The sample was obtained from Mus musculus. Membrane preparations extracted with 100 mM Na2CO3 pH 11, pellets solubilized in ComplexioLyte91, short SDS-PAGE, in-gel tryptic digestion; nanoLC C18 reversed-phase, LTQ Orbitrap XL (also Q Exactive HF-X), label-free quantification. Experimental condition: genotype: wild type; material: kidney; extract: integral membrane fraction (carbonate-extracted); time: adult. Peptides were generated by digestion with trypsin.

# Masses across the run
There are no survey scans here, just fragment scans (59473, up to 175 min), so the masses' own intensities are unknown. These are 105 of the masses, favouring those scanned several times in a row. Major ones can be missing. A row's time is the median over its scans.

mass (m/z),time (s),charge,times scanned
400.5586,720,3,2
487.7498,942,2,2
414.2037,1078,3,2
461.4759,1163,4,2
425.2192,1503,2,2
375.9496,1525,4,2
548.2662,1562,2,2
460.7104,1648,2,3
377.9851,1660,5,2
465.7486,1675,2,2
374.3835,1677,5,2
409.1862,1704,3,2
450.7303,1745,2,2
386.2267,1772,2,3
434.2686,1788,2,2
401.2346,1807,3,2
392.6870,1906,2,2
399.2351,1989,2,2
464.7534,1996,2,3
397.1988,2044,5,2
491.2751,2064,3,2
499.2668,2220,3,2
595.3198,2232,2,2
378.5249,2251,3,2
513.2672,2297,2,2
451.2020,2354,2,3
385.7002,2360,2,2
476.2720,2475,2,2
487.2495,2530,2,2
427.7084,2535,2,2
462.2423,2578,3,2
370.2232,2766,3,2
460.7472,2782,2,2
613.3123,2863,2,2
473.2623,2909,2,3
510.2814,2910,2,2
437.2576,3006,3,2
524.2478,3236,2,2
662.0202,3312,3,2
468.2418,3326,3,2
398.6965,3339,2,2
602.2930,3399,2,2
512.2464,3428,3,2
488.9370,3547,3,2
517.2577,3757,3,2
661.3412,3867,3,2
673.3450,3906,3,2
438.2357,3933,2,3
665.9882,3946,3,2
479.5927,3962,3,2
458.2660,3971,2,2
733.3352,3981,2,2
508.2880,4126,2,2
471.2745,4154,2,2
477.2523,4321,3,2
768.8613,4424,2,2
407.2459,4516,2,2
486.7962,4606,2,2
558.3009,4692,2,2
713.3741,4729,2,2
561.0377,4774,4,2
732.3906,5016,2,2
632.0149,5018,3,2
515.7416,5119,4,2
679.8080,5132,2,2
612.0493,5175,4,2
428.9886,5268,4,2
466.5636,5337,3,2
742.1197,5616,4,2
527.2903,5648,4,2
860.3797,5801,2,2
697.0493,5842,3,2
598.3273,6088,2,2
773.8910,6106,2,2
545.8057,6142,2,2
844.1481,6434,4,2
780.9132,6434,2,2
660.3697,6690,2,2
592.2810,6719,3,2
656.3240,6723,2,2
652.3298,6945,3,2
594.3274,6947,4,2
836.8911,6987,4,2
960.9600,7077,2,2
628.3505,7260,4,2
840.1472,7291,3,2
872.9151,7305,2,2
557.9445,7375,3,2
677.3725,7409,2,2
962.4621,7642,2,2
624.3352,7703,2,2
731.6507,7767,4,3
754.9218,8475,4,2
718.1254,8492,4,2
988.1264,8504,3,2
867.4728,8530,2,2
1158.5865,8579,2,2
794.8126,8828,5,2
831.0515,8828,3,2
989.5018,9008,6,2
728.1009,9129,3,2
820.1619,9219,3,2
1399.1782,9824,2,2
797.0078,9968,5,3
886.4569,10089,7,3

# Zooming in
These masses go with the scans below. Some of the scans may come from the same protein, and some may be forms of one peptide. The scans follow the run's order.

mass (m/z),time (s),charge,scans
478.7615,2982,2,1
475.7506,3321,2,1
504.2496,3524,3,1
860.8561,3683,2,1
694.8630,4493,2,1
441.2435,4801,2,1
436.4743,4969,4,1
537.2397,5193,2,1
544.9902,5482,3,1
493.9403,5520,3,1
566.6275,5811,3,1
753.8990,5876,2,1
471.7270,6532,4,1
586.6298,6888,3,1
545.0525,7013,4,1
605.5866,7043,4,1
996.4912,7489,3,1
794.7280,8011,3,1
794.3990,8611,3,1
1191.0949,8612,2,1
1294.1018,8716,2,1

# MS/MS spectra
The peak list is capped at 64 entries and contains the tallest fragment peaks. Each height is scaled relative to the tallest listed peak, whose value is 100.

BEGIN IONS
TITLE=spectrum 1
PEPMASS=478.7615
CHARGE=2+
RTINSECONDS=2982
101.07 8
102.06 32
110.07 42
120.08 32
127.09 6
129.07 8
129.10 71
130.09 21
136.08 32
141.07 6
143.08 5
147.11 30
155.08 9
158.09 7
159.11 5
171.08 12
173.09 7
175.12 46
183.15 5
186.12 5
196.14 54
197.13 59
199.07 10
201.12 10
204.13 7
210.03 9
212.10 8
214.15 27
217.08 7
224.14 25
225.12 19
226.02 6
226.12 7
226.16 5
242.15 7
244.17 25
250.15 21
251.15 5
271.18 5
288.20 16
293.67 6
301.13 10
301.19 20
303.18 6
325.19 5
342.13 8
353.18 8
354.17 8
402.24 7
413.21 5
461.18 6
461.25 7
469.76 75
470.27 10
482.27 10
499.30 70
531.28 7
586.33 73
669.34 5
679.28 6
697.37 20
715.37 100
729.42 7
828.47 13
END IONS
Annotation: y1 = 175.12, y2 = 288.20, y3 = 402.24, y4 = 499.30, y4++ = 250.15, y5 = 586.33, y5++ = 293.67, y6 = 715.37, b2 = 242.15, y1-NH3 = 158.09, y2-NH3 = 271.18, y4-NH3 = 482.27, y6-H2O = 697.37, b2-H2O = 224.14, b2-NH3 = 225.12, b3-H2O = 353.18, b3-NH3 = 354.17, a1 = 101.07, a2 = 214.15, precursor-H2O++ = 469.76, internal-ES-H2O = 199.07, internal-PN = 212.10, internal-ES = 217.08, internal-PNL = 325.19, immonium E = 102.06
Putative IDs:
1) QLESPNLR (prob. 0.99)

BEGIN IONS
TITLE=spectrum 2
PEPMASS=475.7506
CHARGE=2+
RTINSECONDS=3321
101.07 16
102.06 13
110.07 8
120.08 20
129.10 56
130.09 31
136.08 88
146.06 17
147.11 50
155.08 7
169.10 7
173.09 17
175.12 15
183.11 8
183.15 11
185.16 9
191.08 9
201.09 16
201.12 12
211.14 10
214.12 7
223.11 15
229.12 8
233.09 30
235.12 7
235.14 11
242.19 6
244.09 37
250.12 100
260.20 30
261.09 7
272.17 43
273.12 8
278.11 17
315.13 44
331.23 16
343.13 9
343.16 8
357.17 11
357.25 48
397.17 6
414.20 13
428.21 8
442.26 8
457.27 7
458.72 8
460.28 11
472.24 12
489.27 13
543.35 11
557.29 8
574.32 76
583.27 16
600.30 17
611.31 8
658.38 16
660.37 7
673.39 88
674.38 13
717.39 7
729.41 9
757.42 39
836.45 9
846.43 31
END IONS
Annotation: y1 = 147.11, y2 = 260.20, y3 = 331.23, y4 = 460.28, y5 = 574.32, y6 = 673.39, y7 = 836.45, b2 = 278.11, y1-H2O = 129.10, y1-NH3 = 130.09, y2-H2O = 242.19, y4-H2O = 442.26, y5-NH3 = 557.29, b2-NH3 = 261.09, a2 = 250.12, internal-EA-CO = 173.09, internal-EA = 201.09, internal-VN = 214.12, internal-NE = 244.09, internal-NEA = 315.13, internal-VNE = 343.16, internal-VNEA = 414.20, internal-NEAL = 428.21, immonium E = 102.06, immonium Y = 136.08
Putative IDs:
1) NYVNEALK (prob. 0.99)

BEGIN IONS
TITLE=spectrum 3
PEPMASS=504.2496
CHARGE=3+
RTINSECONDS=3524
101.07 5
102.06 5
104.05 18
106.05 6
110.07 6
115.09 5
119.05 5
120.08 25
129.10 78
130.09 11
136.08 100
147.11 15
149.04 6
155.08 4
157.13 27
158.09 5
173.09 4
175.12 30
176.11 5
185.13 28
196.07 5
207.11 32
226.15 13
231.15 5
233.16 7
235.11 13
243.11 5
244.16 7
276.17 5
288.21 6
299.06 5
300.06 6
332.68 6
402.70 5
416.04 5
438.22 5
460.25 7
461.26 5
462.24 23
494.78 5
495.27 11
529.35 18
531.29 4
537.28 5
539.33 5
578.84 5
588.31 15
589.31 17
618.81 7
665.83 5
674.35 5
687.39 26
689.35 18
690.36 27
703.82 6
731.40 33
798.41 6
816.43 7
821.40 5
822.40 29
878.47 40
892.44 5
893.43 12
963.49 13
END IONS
Annotation: y1 = 147.11, y4 = 462.24, y6 = 687.39, y7 = 816.43, y8 = 963.49, y12++ = 674.35, b2 = 235.11, y1-H2O = 129.10, y1-NH3 = 130.09, y7-H2O = 798.41, y9-H2O++ = 537.28, y12-NH3++ = 665.83, a2 = 207.11, immonium Q = 101.07, immonium E = 102.06, immonium M = 104.05, immonium F = 120.08, immonium Y = 136.08
Putative IDs:
1) YAANQFEPKPSMK (prob. 0.99)

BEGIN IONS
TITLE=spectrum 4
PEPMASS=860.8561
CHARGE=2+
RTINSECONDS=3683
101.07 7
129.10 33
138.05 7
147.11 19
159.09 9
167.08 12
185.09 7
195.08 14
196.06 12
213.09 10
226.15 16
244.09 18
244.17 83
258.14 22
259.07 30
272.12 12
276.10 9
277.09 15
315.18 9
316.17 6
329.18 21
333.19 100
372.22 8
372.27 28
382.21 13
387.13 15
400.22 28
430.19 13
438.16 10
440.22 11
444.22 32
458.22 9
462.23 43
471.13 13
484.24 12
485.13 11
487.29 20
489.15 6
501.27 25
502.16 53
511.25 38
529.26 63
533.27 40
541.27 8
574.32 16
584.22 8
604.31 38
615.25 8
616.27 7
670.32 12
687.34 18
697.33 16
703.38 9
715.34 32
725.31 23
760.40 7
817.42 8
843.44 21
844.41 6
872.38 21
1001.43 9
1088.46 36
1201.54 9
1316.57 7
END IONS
Annotation: y1 = 147.11, y2 = 244.17, y3 = 372.27, y4 = 487.29, y5 = 574.32, y6 = 725.31, y7 = 872.38, y8 = 1001.43, y9 = 1088.46, y10 = 1201.54, y11 = 1316.57, b2 = 277.09, y1-H2O = 129.10, y2-H2O = 226.15, b2-CH4SO = 213.09, b2-H2O = 259.07, b3-H2O = 387.13, b4-H2O = 502.16, b5-H2O = 615.25, immonium Q = 101.07
Putative IDs:
1) EM(ox)QDLSEFC(triox)SDKPK (prob. 0.90)

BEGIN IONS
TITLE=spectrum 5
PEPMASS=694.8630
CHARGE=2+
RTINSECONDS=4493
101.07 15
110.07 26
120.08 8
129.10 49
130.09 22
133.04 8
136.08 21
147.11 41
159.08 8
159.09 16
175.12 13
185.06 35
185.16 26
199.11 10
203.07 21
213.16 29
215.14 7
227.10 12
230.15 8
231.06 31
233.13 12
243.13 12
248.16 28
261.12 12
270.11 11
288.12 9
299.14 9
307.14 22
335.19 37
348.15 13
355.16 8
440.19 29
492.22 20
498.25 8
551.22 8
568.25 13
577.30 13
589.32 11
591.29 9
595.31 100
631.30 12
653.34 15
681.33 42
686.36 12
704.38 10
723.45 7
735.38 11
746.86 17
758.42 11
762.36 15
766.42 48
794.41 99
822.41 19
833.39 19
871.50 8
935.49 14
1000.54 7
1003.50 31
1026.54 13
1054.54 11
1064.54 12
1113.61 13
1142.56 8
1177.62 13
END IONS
Annotation: y1 = 147.11, y2 = 248.16, y3 = 335.19, y4 = 498.25, y5 = 595.31, b4 = 440.19, b5 = 568.25, b6 = 681.33, b7 = 794.41, b9 = 1054.54, y1-H2O = 129.10, y1-NH3 = 130.09, y2-H2O = 230.15, y5-H2O = 577.30, b5-NH3 = 551.22, a6 = 653.34, a7 = 766.42, a9 = 1026.54, internal-PY-CO = 233.13, internal-PY = 261.12, internal-PYS = 348.15, immonium Q = 101.07, immonium Y = 136.08
Putative IDs:
1) (pyro)-QRGDQLIPYSTK (prob. 0.99)

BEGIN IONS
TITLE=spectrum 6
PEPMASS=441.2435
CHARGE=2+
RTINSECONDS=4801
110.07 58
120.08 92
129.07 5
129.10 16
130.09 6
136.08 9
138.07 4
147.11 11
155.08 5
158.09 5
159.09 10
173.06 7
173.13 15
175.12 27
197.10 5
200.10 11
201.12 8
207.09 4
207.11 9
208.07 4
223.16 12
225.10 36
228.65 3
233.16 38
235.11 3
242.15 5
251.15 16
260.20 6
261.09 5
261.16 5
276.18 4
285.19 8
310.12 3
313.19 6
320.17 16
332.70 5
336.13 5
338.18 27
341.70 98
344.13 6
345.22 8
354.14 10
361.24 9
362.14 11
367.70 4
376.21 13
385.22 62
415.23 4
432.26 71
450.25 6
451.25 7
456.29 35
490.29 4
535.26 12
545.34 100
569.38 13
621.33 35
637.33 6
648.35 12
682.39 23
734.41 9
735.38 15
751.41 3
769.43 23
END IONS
Annotation: y1 = 147.11, y2 = 260.20, y3 = 361.24, y4 = 490.29, y5 = 621.33, y6 = 734.41, b2 = 261.16, y1-H2O = 129.10, y1-NH3 = 130.09, a2 = 233.16, internal-MET-H2O = 344.13, internal-MET = 362.14, immonium F = 120.08
Putative IDs:
1) FIMETLK (prob. 0.99)

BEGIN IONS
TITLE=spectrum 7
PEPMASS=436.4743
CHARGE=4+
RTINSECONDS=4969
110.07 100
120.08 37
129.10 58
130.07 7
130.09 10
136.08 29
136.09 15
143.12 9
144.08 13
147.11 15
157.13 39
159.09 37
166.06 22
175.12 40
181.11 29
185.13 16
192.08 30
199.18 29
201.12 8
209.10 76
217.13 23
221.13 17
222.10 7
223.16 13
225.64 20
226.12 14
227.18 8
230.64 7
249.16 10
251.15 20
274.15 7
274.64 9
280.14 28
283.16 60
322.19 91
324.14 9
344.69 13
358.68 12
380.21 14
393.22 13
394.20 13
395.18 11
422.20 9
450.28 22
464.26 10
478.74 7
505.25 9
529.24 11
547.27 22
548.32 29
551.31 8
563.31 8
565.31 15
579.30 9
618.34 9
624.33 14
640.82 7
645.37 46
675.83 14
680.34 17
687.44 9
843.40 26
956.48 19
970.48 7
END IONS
Annotation: y1 = 175.12, y2 = 322.19, y3 = 450.28, y3++ = 225.64, y4 = 565.31, y4++ = 283.16, y5 = 680.34, y6 = 843.40, y6++ = 422.20, y7 = 956.48, y7++ = 478.74, y8++ = 547.27, y10++ = 675.83, b2 = 209.10, b3 = 280.14, b4 = 393.22, b5 = 464.26, b7++ = 394.20, y3-NH3++ = 217.13, y4-H2O++ = 274.15, y4-NH3++ = 274.64, a2 = 181.11, internal-AL-CO = 157.13, internal-AL = 185.13, internal-HL-CO = 223.16, internal-HL = 251.15, internal-WH = 324.14, internal-AWH = 395.18, internal-HLYD = 529.24, immonium H = 110.07, immonium F = 120.08, immonium Y = 136.08, immonium W = 159.09
Putative IDs:
1) AHALAWHLYDDKFR (prob. 0.99)

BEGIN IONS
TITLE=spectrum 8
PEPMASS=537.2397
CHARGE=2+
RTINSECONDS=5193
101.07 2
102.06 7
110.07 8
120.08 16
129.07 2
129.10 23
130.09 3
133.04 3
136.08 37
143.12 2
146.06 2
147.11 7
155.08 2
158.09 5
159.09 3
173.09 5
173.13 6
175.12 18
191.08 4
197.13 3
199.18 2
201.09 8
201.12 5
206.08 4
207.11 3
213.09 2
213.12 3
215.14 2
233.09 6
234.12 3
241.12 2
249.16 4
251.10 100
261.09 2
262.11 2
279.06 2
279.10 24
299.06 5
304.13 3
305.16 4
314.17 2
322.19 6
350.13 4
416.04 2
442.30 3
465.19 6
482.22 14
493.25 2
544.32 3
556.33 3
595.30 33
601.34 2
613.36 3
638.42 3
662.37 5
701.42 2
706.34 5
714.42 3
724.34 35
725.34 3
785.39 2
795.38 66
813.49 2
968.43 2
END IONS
Annotation: y1 = 175.12, y2 = 322.19, y3 = 482.22, y4 = 595.30, y5 = 724.34, y6 = 795.38, b2 = 279.10, b3 = 350.13, y1-NH3 = 158.09, y2-NH3 = 305.16, y3-NH3 = 465.19, y5-H2O = 706.34, b2-H2O = 261.09, a2 = 251.10, internal-AE-CO = 173.09, internal-AE = 201.09, internal-AEL = 314.17, immonium E = 102.06, immonium F = 120.08, immonium C(cam) = 133.04, immonium Y = 136.08
Putative IDs:
1) DYAELC(cam)FR (prob. 0.99)

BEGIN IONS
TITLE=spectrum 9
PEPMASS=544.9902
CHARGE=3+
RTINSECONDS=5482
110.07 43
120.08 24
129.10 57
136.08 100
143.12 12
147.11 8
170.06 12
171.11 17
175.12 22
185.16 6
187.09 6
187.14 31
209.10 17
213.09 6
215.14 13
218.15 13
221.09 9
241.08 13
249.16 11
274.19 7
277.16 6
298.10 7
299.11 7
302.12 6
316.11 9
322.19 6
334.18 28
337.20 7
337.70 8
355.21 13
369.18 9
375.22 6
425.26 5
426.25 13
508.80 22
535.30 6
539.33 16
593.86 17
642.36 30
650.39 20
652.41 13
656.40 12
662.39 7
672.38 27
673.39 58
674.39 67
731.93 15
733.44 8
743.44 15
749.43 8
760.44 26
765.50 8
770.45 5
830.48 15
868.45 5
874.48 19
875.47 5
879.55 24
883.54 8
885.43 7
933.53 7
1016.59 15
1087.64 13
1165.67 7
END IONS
Annotation: y1 = 147.11, y2 = 218.15, y3 = 355.21, y4 = 426.25, y5 = 539.33, y6 = 652.41, y7 = 765.50, y8 = 879.55, y9 = 1016.59, y9++ = 508.80, y10 = 1087.64, y11++ = 593.86, y12++ = 650.39, y13++ = 731.93, y14++ = 760.44, b2 = 171.11, b3 = 334.18, b8 = 868.45, y1-H2O = 129.10, y3-H2O = 337.20, a2 = 143.12, internal-AH = 209.10, internal-GY = 221.09, internal-YL-CO = 249.16, internal-YL = 277.16, internal-LAH = 322.19, immonium H = 110.07, immonium Y = 136.08
Putative IDs:
1) LGYLVAHNLLLAHAK (prob. 0.99)

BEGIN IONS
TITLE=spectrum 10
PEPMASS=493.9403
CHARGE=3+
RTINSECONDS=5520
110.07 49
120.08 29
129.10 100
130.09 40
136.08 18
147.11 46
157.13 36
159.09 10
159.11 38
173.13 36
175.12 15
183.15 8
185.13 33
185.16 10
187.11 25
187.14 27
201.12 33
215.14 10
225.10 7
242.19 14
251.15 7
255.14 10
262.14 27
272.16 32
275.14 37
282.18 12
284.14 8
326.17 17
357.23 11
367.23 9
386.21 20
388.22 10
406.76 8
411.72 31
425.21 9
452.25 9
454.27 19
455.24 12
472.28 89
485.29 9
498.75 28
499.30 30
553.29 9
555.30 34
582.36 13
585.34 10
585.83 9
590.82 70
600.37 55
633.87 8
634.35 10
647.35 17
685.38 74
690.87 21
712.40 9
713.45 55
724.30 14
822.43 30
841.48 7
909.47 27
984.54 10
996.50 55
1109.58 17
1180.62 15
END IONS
Annotation: y1 = 175.12, y3 = 386.21, y5 = 685.38, y6 = 822.43, y6++ = 411.72, y7 = 909.47, y7++ = 455.24, y8 = 996.50, y8++ = 498.75, y9 = 1109.58, y9++ = 555.30, y10 = 1180.62, y10++ = 590.82, y11++ = 647.35, y12++ = 690.87, b2 = 187.11, y2-NH3 = 255.14, b3-H2O = 282.18, a2 = 159.11, internal-IA-CO = 157.13, internal-SI-CO = 173.13, internal-IA = 185.13, internal-SI = 201.12, internal-SH = 225.10, internal-SIA = 272.16, internal-LSSH = 425.21, immonium H = 110.07, immonium W = 159.09
Putative IDs:
1) VSIALSSHWINPR (prob. 0.99)

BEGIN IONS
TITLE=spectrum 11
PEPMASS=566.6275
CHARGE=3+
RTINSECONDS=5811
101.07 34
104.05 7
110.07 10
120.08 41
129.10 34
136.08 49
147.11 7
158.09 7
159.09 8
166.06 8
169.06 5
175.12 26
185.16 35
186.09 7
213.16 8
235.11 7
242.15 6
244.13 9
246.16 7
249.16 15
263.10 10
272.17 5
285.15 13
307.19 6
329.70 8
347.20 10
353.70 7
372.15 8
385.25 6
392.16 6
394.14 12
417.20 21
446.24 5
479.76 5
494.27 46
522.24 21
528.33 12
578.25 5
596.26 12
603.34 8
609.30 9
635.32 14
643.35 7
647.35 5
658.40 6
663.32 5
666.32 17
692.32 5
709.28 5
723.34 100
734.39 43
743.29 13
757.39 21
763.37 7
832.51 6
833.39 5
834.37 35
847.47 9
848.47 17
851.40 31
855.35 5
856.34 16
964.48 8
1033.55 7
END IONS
Annotation: y1 = 175.12, y2 = 246.16, y3 = 347.20, y4 = 494.27, y5 = 609.30, y6 = 666.32, y7 = 723.34, y8 = 851.40, y9 = 964.48, b2 = 213.16, b5 = 603.34, b6 = 734.39, b7 = 847.47, y1-NH3 = 158.09, y8-H2O = 833.39, y8-NH3 = 834.37, y8-H2O++ = 417.20, a2 = 185.16, internal-QG = 186.09, internal-DF-CO = 235.11, internal-IQ = 242.15, internal-KD = 244.13, internal-DF = 263.10, internal-DFM = 394.14, immonium Q = 101.07, immonium M = 104.05, immonium F = 120.08
Putative IDs:
1) VIKDFMIQGGDFTAR (prob. 0.99)

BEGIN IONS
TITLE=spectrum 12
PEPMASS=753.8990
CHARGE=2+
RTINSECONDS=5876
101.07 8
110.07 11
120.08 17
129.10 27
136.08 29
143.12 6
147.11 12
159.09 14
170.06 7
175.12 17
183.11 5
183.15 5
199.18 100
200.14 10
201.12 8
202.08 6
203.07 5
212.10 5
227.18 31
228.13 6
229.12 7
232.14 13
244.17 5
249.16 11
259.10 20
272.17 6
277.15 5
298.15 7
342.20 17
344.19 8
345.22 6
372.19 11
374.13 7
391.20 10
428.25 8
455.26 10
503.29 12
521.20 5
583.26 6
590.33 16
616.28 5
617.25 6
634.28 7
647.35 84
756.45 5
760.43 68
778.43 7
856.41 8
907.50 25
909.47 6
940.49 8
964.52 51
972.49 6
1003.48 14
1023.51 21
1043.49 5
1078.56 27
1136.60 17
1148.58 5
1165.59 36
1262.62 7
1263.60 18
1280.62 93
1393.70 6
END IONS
Annotation: y1 = 175.12, y2 = 232.14, y3 = 345.22, y5 = 503.29, y6 = 590.33, y7 = 647.35, y8 = 760.43, y9 = 907.50, y10 = 964.52, y11 = 1078.56, y12 = 1165.59, y13 = 1280.62, y14 = 1393.70, b2 = 227.18, b3 = 342.20, y13-NH3 = 1263.60, a2 = 199.18, internal-ID-CO = 201.12, internal-SN = 202.08, internal-DS = 203.07, internal-ID = 229.12, internal-SNG = 259.10, internal-DSNG = 374.13, immonium F = 120.08
Putative IDs:
1) IIDSNGFLGSGTLGR (prob. 0.99)

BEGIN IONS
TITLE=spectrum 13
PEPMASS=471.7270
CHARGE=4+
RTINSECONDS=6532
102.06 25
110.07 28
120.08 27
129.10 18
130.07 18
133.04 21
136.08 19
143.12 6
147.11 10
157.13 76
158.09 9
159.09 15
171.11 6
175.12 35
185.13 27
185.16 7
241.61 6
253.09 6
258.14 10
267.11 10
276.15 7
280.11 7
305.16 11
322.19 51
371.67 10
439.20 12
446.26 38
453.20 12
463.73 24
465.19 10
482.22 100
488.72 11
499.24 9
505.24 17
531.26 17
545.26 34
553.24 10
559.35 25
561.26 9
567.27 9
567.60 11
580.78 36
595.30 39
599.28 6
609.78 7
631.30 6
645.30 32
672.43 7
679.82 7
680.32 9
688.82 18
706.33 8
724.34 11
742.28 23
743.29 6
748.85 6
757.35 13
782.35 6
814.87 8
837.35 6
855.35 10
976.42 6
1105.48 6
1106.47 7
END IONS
Relative to scan 8, the neutral mass is about 810.41 Da heavier. Shared peaks include that scan's y1, y2, y3, y4 and y5.
Annotation: y1 = 175.12, y2 = 322.19, y3 = 482.22, y3++ = 241.61, y4 = 595.30, y5 = 724.34, y10++ = 688.82, y11++ = 757.35, y11+++ = 505.24, y12++ = 814.87, b2 = 185.13, b8++ = 463.73, b9++ = 545.26, b10++ = 580.78, b11++ = 645.30, y1-NH3 = 158.09, y2-NH3 = 305.16, y3-NH3 = 465.19, y5-H2O = 706.33, y10-H2O++ = 679.82, y11-NH3++ = 748.85, a2 = 157.13, internal-DH = 253.09, immonium E = 102.06, immonium H = 110.07, immonium F = 120.08, immonium C(cam) = 133.04, immonium Y = 136.08, y10-H2O++ M+1 = 680.32
Putative IDs:
1) ALADHFRDYAELC(cam)FR (prob. 0.99)

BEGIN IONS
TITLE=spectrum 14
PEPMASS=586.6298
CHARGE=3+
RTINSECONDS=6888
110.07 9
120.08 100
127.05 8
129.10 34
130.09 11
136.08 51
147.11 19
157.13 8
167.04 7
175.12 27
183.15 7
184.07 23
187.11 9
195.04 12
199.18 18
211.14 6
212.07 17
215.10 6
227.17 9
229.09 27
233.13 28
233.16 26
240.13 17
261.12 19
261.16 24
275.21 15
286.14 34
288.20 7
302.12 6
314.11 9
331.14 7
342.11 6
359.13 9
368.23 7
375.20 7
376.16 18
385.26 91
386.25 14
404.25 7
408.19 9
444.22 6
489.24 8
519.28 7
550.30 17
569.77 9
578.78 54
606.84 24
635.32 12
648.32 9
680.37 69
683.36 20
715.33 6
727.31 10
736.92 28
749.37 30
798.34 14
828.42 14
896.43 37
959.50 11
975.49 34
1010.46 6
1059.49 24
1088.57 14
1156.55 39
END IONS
Annotation: y1 = 147.11, y2 = 275.21, y3 = 404.25, y4 = 519.28, y5 = 648.32, y6 = 749.37, y7 = 896.43, y8 = 1059.49, y9 = 1156.55, y9++ = 578.78, y10++ = 635.32, b2 = 229.09, b3 = 376.16, b4 = 489.24, y1-H2O = 129.10, y1-NH3 = 130.09, y11-NH3++ = 683.36, b2-NH3 = 212.07, b3-NH3 = 359.13, internal-LP-CO = 183.15, internal-LL-CO = 199.18, internal-LP = 211.14, internal-LL = 227.17, internal-PY-CO = 233.13, internal-FL-CO = 233.16, internal-PY = 261.12, internal-FL = 261.16, internal-PYF = 408.19, immonium F = 120.08, immonium Y = 136.08
Putative IDs:
1) NNFLLPYFTEDEKK (prob. 0.99)

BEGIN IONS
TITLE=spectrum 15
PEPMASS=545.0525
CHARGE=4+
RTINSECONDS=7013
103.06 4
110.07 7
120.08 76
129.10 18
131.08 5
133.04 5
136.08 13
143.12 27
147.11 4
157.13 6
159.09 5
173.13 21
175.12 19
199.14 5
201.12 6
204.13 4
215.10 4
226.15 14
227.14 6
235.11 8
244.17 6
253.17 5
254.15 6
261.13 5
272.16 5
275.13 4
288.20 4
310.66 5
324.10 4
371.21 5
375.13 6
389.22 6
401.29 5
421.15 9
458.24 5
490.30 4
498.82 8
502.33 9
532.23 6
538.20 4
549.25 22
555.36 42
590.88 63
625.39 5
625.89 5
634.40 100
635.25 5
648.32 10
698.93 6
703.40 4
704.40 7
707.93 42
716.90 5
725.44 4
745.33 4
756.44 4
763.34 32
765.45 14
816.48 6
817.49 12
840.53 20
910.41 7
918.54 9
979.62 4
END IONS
Annotation: y1 = 175.12, y2 = 288.20, y3 = 401.29, y4 = 502.33, y7 = 840.53, y8++ = 498.82, y9++ = 555.36, y10++ = 590.88, y11++ = 634.40, y12++ = 707.93, y13++ = 765.45, b2 = 226.15, b3 = 389.22, b4 = 549.25, b4++ = 275.13, b5 = 648.32, b6 = 763.34, b7 = 910.41, y8-NH3++ = 490.30, y11-H2O++ = 625.39, y11-NH3++ = 625.89, y12-H2O++ = 698.93, y13-H2O++ = 756.44, b3-H2O = 371.21, b4-NH3 = 532.23, b6-H2O = 745.33, internal-VD = 215.10, internal-FS = 235.11, internal-SAI-H2O = 254.15, internal-SAI = 272.16, internal-YC(cam) = 324.10, internal-C(cam)VD = 375.13, internal-PYC(cam) = 421.15, internal-YC(cam)VD = 538.20, internal-PYC(cam)VD = 635.25, immonium F = 120.08, immonium C(cam) = 133.04, immonium Y = 136.08
Putative IDs:
1) KPYC(cam)VDFSAIRPQITLLR (prob. 0.99)

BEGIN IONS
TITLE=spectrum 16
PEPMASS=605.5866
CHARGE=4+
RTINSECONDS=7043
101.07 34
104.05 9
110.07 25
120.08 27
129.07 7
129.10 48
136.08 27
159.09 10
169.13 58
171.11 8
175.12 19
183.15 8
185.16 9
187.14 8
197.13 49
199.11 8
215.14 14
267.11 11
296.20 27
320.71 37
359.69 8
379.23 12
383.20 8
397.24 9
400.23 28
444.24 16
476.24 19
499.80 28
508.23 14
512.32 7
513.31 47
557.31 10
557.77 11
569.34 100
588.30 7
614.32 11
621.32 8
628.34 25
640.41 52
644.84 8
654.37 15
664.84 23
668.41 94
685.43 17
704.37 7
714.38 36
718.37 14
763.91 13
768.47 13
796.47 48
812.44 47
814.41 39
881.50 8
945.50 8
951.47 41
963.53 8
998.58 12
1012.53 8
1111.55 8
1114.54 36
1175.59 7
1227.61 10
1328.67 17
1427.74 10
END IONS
Annotation: y1 = 175.12, y3 = 400.23, y4 = 513.31, y5 = 628.34, y6 = 814.41, y7 = 951.47, y7++ = 476.24, y8 = 1114.54, y8++ = 557.77, y9 = 1227.61, y9++ = 614.32, y10 = 1328.67, y10++ = 664.84, y11 = 1427.74, y11++ = 714.38, y12++ = 763.91, y13++ = 812.44, b4 = 512.32, b5 = 569.34, b6 = 668.41, b7 = 796.47, y3-NH3 = 383.20, b16-NH3++ = 945.50, a6 = 640.41, a7 = 768.47, internal-PV-CO = 169.13, internal-LG = 171.11, internal-TL-CO = 187.14, internal-PV = 197.13, internal-TL = 215.14, internal-PVV = 296.20, internal-PVVT = 397.24, immonium Q = 101.07, immonium H = 110.07, immonium Y = 136.08, immonium W = 159.09
Putative IDs:
1) LRELGVQPVVTLYHWDLPQR (prob. 0.99)

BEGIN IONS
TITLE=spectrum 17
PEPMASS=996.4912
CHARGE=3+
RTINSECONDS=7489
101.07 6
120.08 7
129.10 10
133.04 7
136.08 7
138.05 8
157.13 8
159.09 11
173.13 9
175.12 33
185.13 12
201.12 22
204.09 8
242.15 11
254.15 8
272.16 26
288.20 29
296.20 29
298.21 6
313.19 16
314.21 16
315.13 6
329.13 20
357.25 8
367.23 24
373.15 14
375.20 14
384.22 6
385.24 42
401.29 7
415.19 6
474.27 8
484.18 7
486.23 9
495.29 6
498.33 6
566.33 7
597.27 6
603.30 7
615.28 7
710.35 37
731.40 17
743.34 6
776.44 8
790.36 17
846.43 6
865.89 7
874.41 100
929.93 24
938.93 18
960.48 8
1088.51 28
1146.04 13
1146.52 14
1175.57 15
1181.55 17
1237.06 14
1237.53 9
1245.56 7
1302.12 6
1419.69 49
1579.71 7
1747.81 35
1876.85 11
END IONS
Annotation: y1 = 175.12, y3 = 375.20, y4 = 474.27, y5 = 603.30, y6 = 731.40, y7 = 846.43, y8 = 960.48, y10 = 1175.57, y12 = 1419.69, y12++ = 710.35, y13 = 1579.71, y13++ = 790.36, y15 = 1747.81, y15++ = 874.41, y16 = 1876.85, y16++ = 938.93, y19++ = 1146.04, y20++ = 1181.55, y21++ = 1245.56, y22++ = 1302.12, b2 = 201.12, b3 = 314.21, b4 = 385.24, b5 = 498.33, y15-NH3++ = 865.89, y16-H2O++ = 929.93, y21-NH3++ = 1237.06, b3-H2O = 296.20, b4-H2O = 367.23, a2 = 173.13, a4 = 357.25, internal-IA-CO = 157.13, internal-IA = 185.13, internal-LQ = 242.15, internal-SIA-H2O = 254.15, internal-SIA = 272.16, internal-IAL = 298.21, internal-ALQ = 313.19, internal-QAD = 315.13, internal-PAC(cam) = 329.13, internal-ADW = 373.15, internal-ALQA = 384.22, internal-ADWI = 486.23, immonium Q = 101.07, immonium F = 120.08, immonium C(cam) = 133.04, immonium W = 159.09
Putative IDs:
1) ISIALQADWIEPAC(cam)PFSQNDKEVAER (prob. 0.99)

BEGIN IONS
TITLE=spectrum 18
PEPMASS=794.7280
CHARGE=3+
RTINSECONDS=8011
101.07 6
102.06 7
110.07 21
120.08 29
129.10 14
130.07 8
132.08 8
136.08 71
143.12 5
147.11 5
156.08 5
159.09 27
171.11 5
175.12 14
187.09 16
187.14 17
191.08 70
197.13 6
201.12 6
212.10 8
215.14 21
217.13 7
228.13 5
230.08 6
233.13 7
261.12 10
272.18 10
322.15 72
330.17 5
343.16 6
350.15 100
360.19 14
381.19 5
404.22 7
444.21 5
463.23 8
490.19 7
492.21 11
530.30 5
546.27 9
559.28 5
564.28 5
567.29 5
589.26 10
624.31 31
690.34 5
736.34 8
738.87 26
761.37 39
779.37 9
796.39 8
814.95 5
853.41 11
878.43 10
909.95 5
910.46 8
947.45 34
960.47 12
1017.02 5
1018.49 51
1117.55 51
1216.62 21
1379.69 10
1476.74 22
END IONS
Annotation: y1 = 175.12, y4 = 404.22, y5 = 567.29, y6 = 624.31, y7 = 761.37, y7++ = 381.19, y8 = 947.45, y9 = 1018.49, y10 = 1117.55, y10++ = 559.28, y11 = 1216.62, y12 = 1379.69, y12++ = 690.34, y13 = 1476.74, y13++ = 738.87, y15++ = 853.41, y16++ = 909.95, y17++ = 960.47, y18++ = 1017.02, b2 = 350.15, b3 = 463.23, b4 = 564.28, b4-H2O = 546.27, a2 = 322.15, internal-VA-CO = 143.12, internal-VA = 171.11, internal-IT-CO = 187.14, internal-IT-H2O = 197.13, internal-NP = 212.10, internal-IT = 215.14, internal-DN = 230.08, internal-PY-CO = 233.13, internal-PY = 261.12, internal-TID = 330.17, internal-IDN = 343.16, internal-PYV = 360.19, internal-TIDN = 444.21, internal-DNPY = 490.19, immonium H = 110.07, immonium Y = 136.08, immonium W = 159.09, y16++ M+1 = 910.46
Putative IDs:
1) YWITIDNPYVVAWHGYATGR (prob. 0.99)

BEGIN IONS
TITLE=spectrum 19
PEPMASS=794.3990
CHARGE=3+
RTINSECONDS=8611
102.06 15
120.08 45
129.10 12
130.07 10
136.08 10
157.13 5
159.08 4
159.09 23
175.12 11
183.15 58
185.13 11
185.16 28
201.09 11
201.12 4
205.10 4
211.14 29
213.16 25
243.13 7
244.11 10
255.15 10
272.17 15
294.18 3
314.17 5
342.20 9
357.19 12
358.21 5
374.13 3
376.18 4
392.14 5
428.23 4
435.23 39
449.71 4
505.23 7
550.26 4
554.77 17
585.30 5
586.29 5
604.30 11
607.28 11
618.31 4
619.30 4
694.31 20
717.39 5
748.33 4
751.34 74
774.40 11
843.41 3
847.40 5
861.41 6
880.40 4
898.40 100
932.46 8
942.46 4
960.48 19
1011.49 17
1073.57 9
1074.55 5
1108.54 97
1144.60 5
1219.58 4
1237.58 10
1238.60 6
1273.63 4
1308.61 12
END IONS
Annotation: y1 = 175.12, y2 = 272.17, y3 = 435.23, y4 = 550.26, y5 = 607.28, y6 = 694.31, y7 = 751.34, y8 = 898.40, y8++ = 449.71, y9 = 1011.49, y10 = 1108.54, y10++ = 554.77, y11 = 1237.58, y11++ = 619.30, y12 = 1308.61, b2 = 213.16, b3 = 342.20, b5 = 604.30, b6 = 717.39, b7 = 774.40, b8 = 960.48, b9 = 1073.57, b10 = 1144.60, y2-NH3 = 255.15, y8-H2O = 880.40, y11-H2O = 1219.58, b5-H2O = 586.29, a2 = 185.16, internal-LA-CO = 157.13, internal-PI-CO = 183.15, internal-LA = 185.13, internal-AE = 201.09, internal-FG = 205.10, internal-PI = 211.14, internal-LE = 243.13, internal-GW = 244.11, internal-LAE = 314.17, internal-IGW = 357.19, internal-PIF = 358.21, internal-EFD-H2O = 374.13, internal-FDI = 376.18, internal-EFD = 392.14, internal-GWLA = 428.23, internal-LEFD = 505.23, immonium E = 102.06, immonium F = 120.08, immonium Y = 136.08, immonium W = 159.09
Putative IDs:
1) VLEFDIGWLAEPIFGSGDYPR (prob. 0.99)

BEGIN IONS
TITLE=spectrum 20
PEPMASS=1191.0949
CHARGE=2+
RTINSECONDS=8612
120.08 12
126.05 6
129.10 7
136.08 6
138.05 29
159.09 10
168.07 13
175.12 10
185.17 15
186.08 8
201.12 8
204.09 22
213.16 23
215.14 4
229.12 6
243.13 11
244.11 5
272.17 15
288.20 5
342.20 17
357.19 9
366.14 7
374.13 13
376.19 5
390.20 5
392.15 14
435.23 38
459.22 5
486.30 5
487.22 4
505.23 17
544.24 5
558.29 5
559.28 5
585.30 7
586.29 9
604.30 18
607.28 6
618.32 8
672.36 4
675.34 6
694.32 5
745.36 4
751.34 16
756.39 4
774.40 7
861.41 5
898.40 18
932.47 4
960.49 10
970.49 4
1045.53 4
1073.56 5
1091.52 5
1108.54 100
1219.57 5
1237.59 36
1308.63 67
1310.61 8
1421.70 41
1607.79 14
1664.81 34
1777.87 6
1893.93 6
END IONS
Same neutral mass as scan 19, in a different charge state and at about the same time. Shared peaks include scan 19's y3, y5, y6, y7, y8, y10, y11 and y12.
Annotation: y1 = 175.12, y2 = 272.17, y3 = 435.23, y5 = 607.28, y6 = 694.32, y7 = 751.34, y8 = 898.40, y10 = 1108.54, y11 = 1237.59, y12 = 1308.63, y13 = 1421.70, y14 = 1607.79, y15 = 1664.81, y16 = 1777.87, b2 = 213.16, b3 = 342.20, b5 = 604.30, b7 = 774.40, b8 = 960.49, b9 = 1073.56, y10-NH3 = 1091.52, y11-H2O = 1219.57, b5-H2O = 586.29, b7-H2O = 756.39, a2 = 185.17, internal-DI-CO = 201.12, internal-LE-CO = 215.14, internal-DI = 229.12, internal-LE = 243.13, internal-GW = 244.11, internal-EFD-H2O = 374.13, internal-FDI = 376.19, internal-LEF = 390.20, internal-EFD = 392.15, internal-LEFD = 505.23, immonium F = 120.08, immonium Y = 136.08, immonium W = 159.09
Putative IDs:
1) VLEFDIGWLAEPIFGSGDYPR (prob. 0.99)

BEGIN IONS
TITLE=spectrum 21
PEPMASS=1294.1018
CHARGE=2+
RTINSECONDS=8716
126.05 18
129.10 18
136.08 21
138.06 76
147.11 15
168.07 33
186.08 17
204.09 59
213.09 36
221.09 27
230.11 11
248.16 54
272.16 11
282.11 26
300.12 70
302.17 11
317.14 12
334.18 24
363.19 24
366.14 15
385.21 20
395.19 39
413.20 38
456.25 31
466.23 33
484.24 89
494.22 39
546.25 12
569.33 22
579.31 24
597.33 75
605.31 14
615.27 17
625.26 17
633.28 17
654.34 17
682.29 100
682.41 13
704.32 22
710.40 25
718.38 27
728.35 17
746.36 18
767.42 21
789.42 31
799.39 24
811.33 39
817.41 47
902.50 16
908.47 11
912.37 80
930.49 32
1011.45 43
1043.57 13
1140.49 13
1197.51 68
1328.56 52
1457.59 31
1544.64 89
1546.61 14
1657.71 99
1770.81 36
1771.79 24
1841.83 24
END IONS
Annotation: y1 = 147.11, y2 = 248.16, y3 = 363.19, y4 = 494.22, y5 = 625.26, y6 = 682.29, y7 = 811.33, y8 = 912.37, y9 = 1011.45, y10 = 1140.49, y11 = 1197.51, y12 = 1328.56, y13 = 1457.59, y14 = 1544.64, y15 = 1657.71, y16 = 1770.81, y17 = 1841.83, b2 = 221.09, b3 = 334.18, b5 = 546.25, b6 = 633.28, b7 = 746.36, b8 = 817.41, b9 = 930.49, b10 = 1043.57, y1-H2O = 129.10, b6-H2O = 615.27, b7-H2O = 728.35, b8-H2O = 799.39, a8 = 789.42, internal-PD = 213.09, internal-SLA = 272.16, internal-PDS-H2O = 282.11, internal-PDS = 300.12, internal-LPDS = 413.20, internal-PDSLA = 484.24, internal-PDSLAI = 597.33, immonium Y = 136.08
Putative IDs:
1) YGLPDSLAILSEMGEVTEGMMDTK (prob. 0.99)

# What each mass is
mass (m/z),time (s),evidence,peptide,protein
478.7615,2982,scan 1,QLESPNLR,Kl
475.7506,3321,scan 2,NYVNEALK,Kl
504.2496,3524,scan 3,YAANQFEPKPSMK,Kl
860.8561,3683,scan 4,EM(ox)QDLSEFC(triox)SDKPK,Ccdc47
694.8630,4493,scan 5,(pyro)-QRGDQLIPYSTK,Tmem43
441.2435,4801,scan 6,FIMETLK,Kl
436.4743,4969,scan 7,AHALAWHLYDDKFR,Kl
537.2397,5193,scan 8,DYAELC(cam)FR,Kl (or a close relative)
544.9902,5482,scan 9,LGYLVAHNLLLAHAK,Kl
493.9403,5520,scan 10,VSIALSSHWINPR,Kl
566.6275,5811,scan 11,VIKDFMIQGGDFTAR,Ppic
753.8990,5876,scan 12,IIDSNGFLGSGTLGR,Kl
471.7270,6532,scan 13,ALADHFRDYAELC(cam)FR,Kl
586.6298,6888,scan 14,NNFLLPYFTEDEKK,Kl
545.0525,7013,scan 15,KPYC(cam)VDFSAIRPQITLLR,Kl
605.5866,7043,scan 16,LRELGVQPVVTLYHWDLPQR,Kl
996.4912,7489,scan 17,ISIALQADWIEPAC(cam)PFSQNDKEVAER,Kl
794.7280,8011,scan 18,YWITIDNPYVVAWHGYATGR,Kl
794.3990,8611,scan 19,VLEFDIGWLAEPIFGSGDYPR,Kl
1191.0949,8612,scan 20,VLEFDIGWLAEPIFGSGDYPR,Kl
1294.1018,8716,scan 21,YGLPDSLAILSEMGEVTEGMMDTK,Ccdc47

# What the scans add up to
- Scans 1, 2, 3, 6, 7, 8, 9, 10, 12, 13, 14, 15, 16, 17, 18, 19 and 20: 16 peptides of Klotho (Kl, O35082). These scans cover residues 182-201, 213-227, 235-254, 265-279, 296-308, 390-397, 439-445, 571-588, 708-721, 728-774, 784-797, 895-902, 932-944 and 949-963 of its 1014 residues. 1 of the peptides could also come from a close relative.
- Scans 4 and 21: 2 peptides of PAT complex subunit CCDC47 (Ccdc47, Q9D024). These scans cover residues 275-288 and 293-316 of its 483 residues.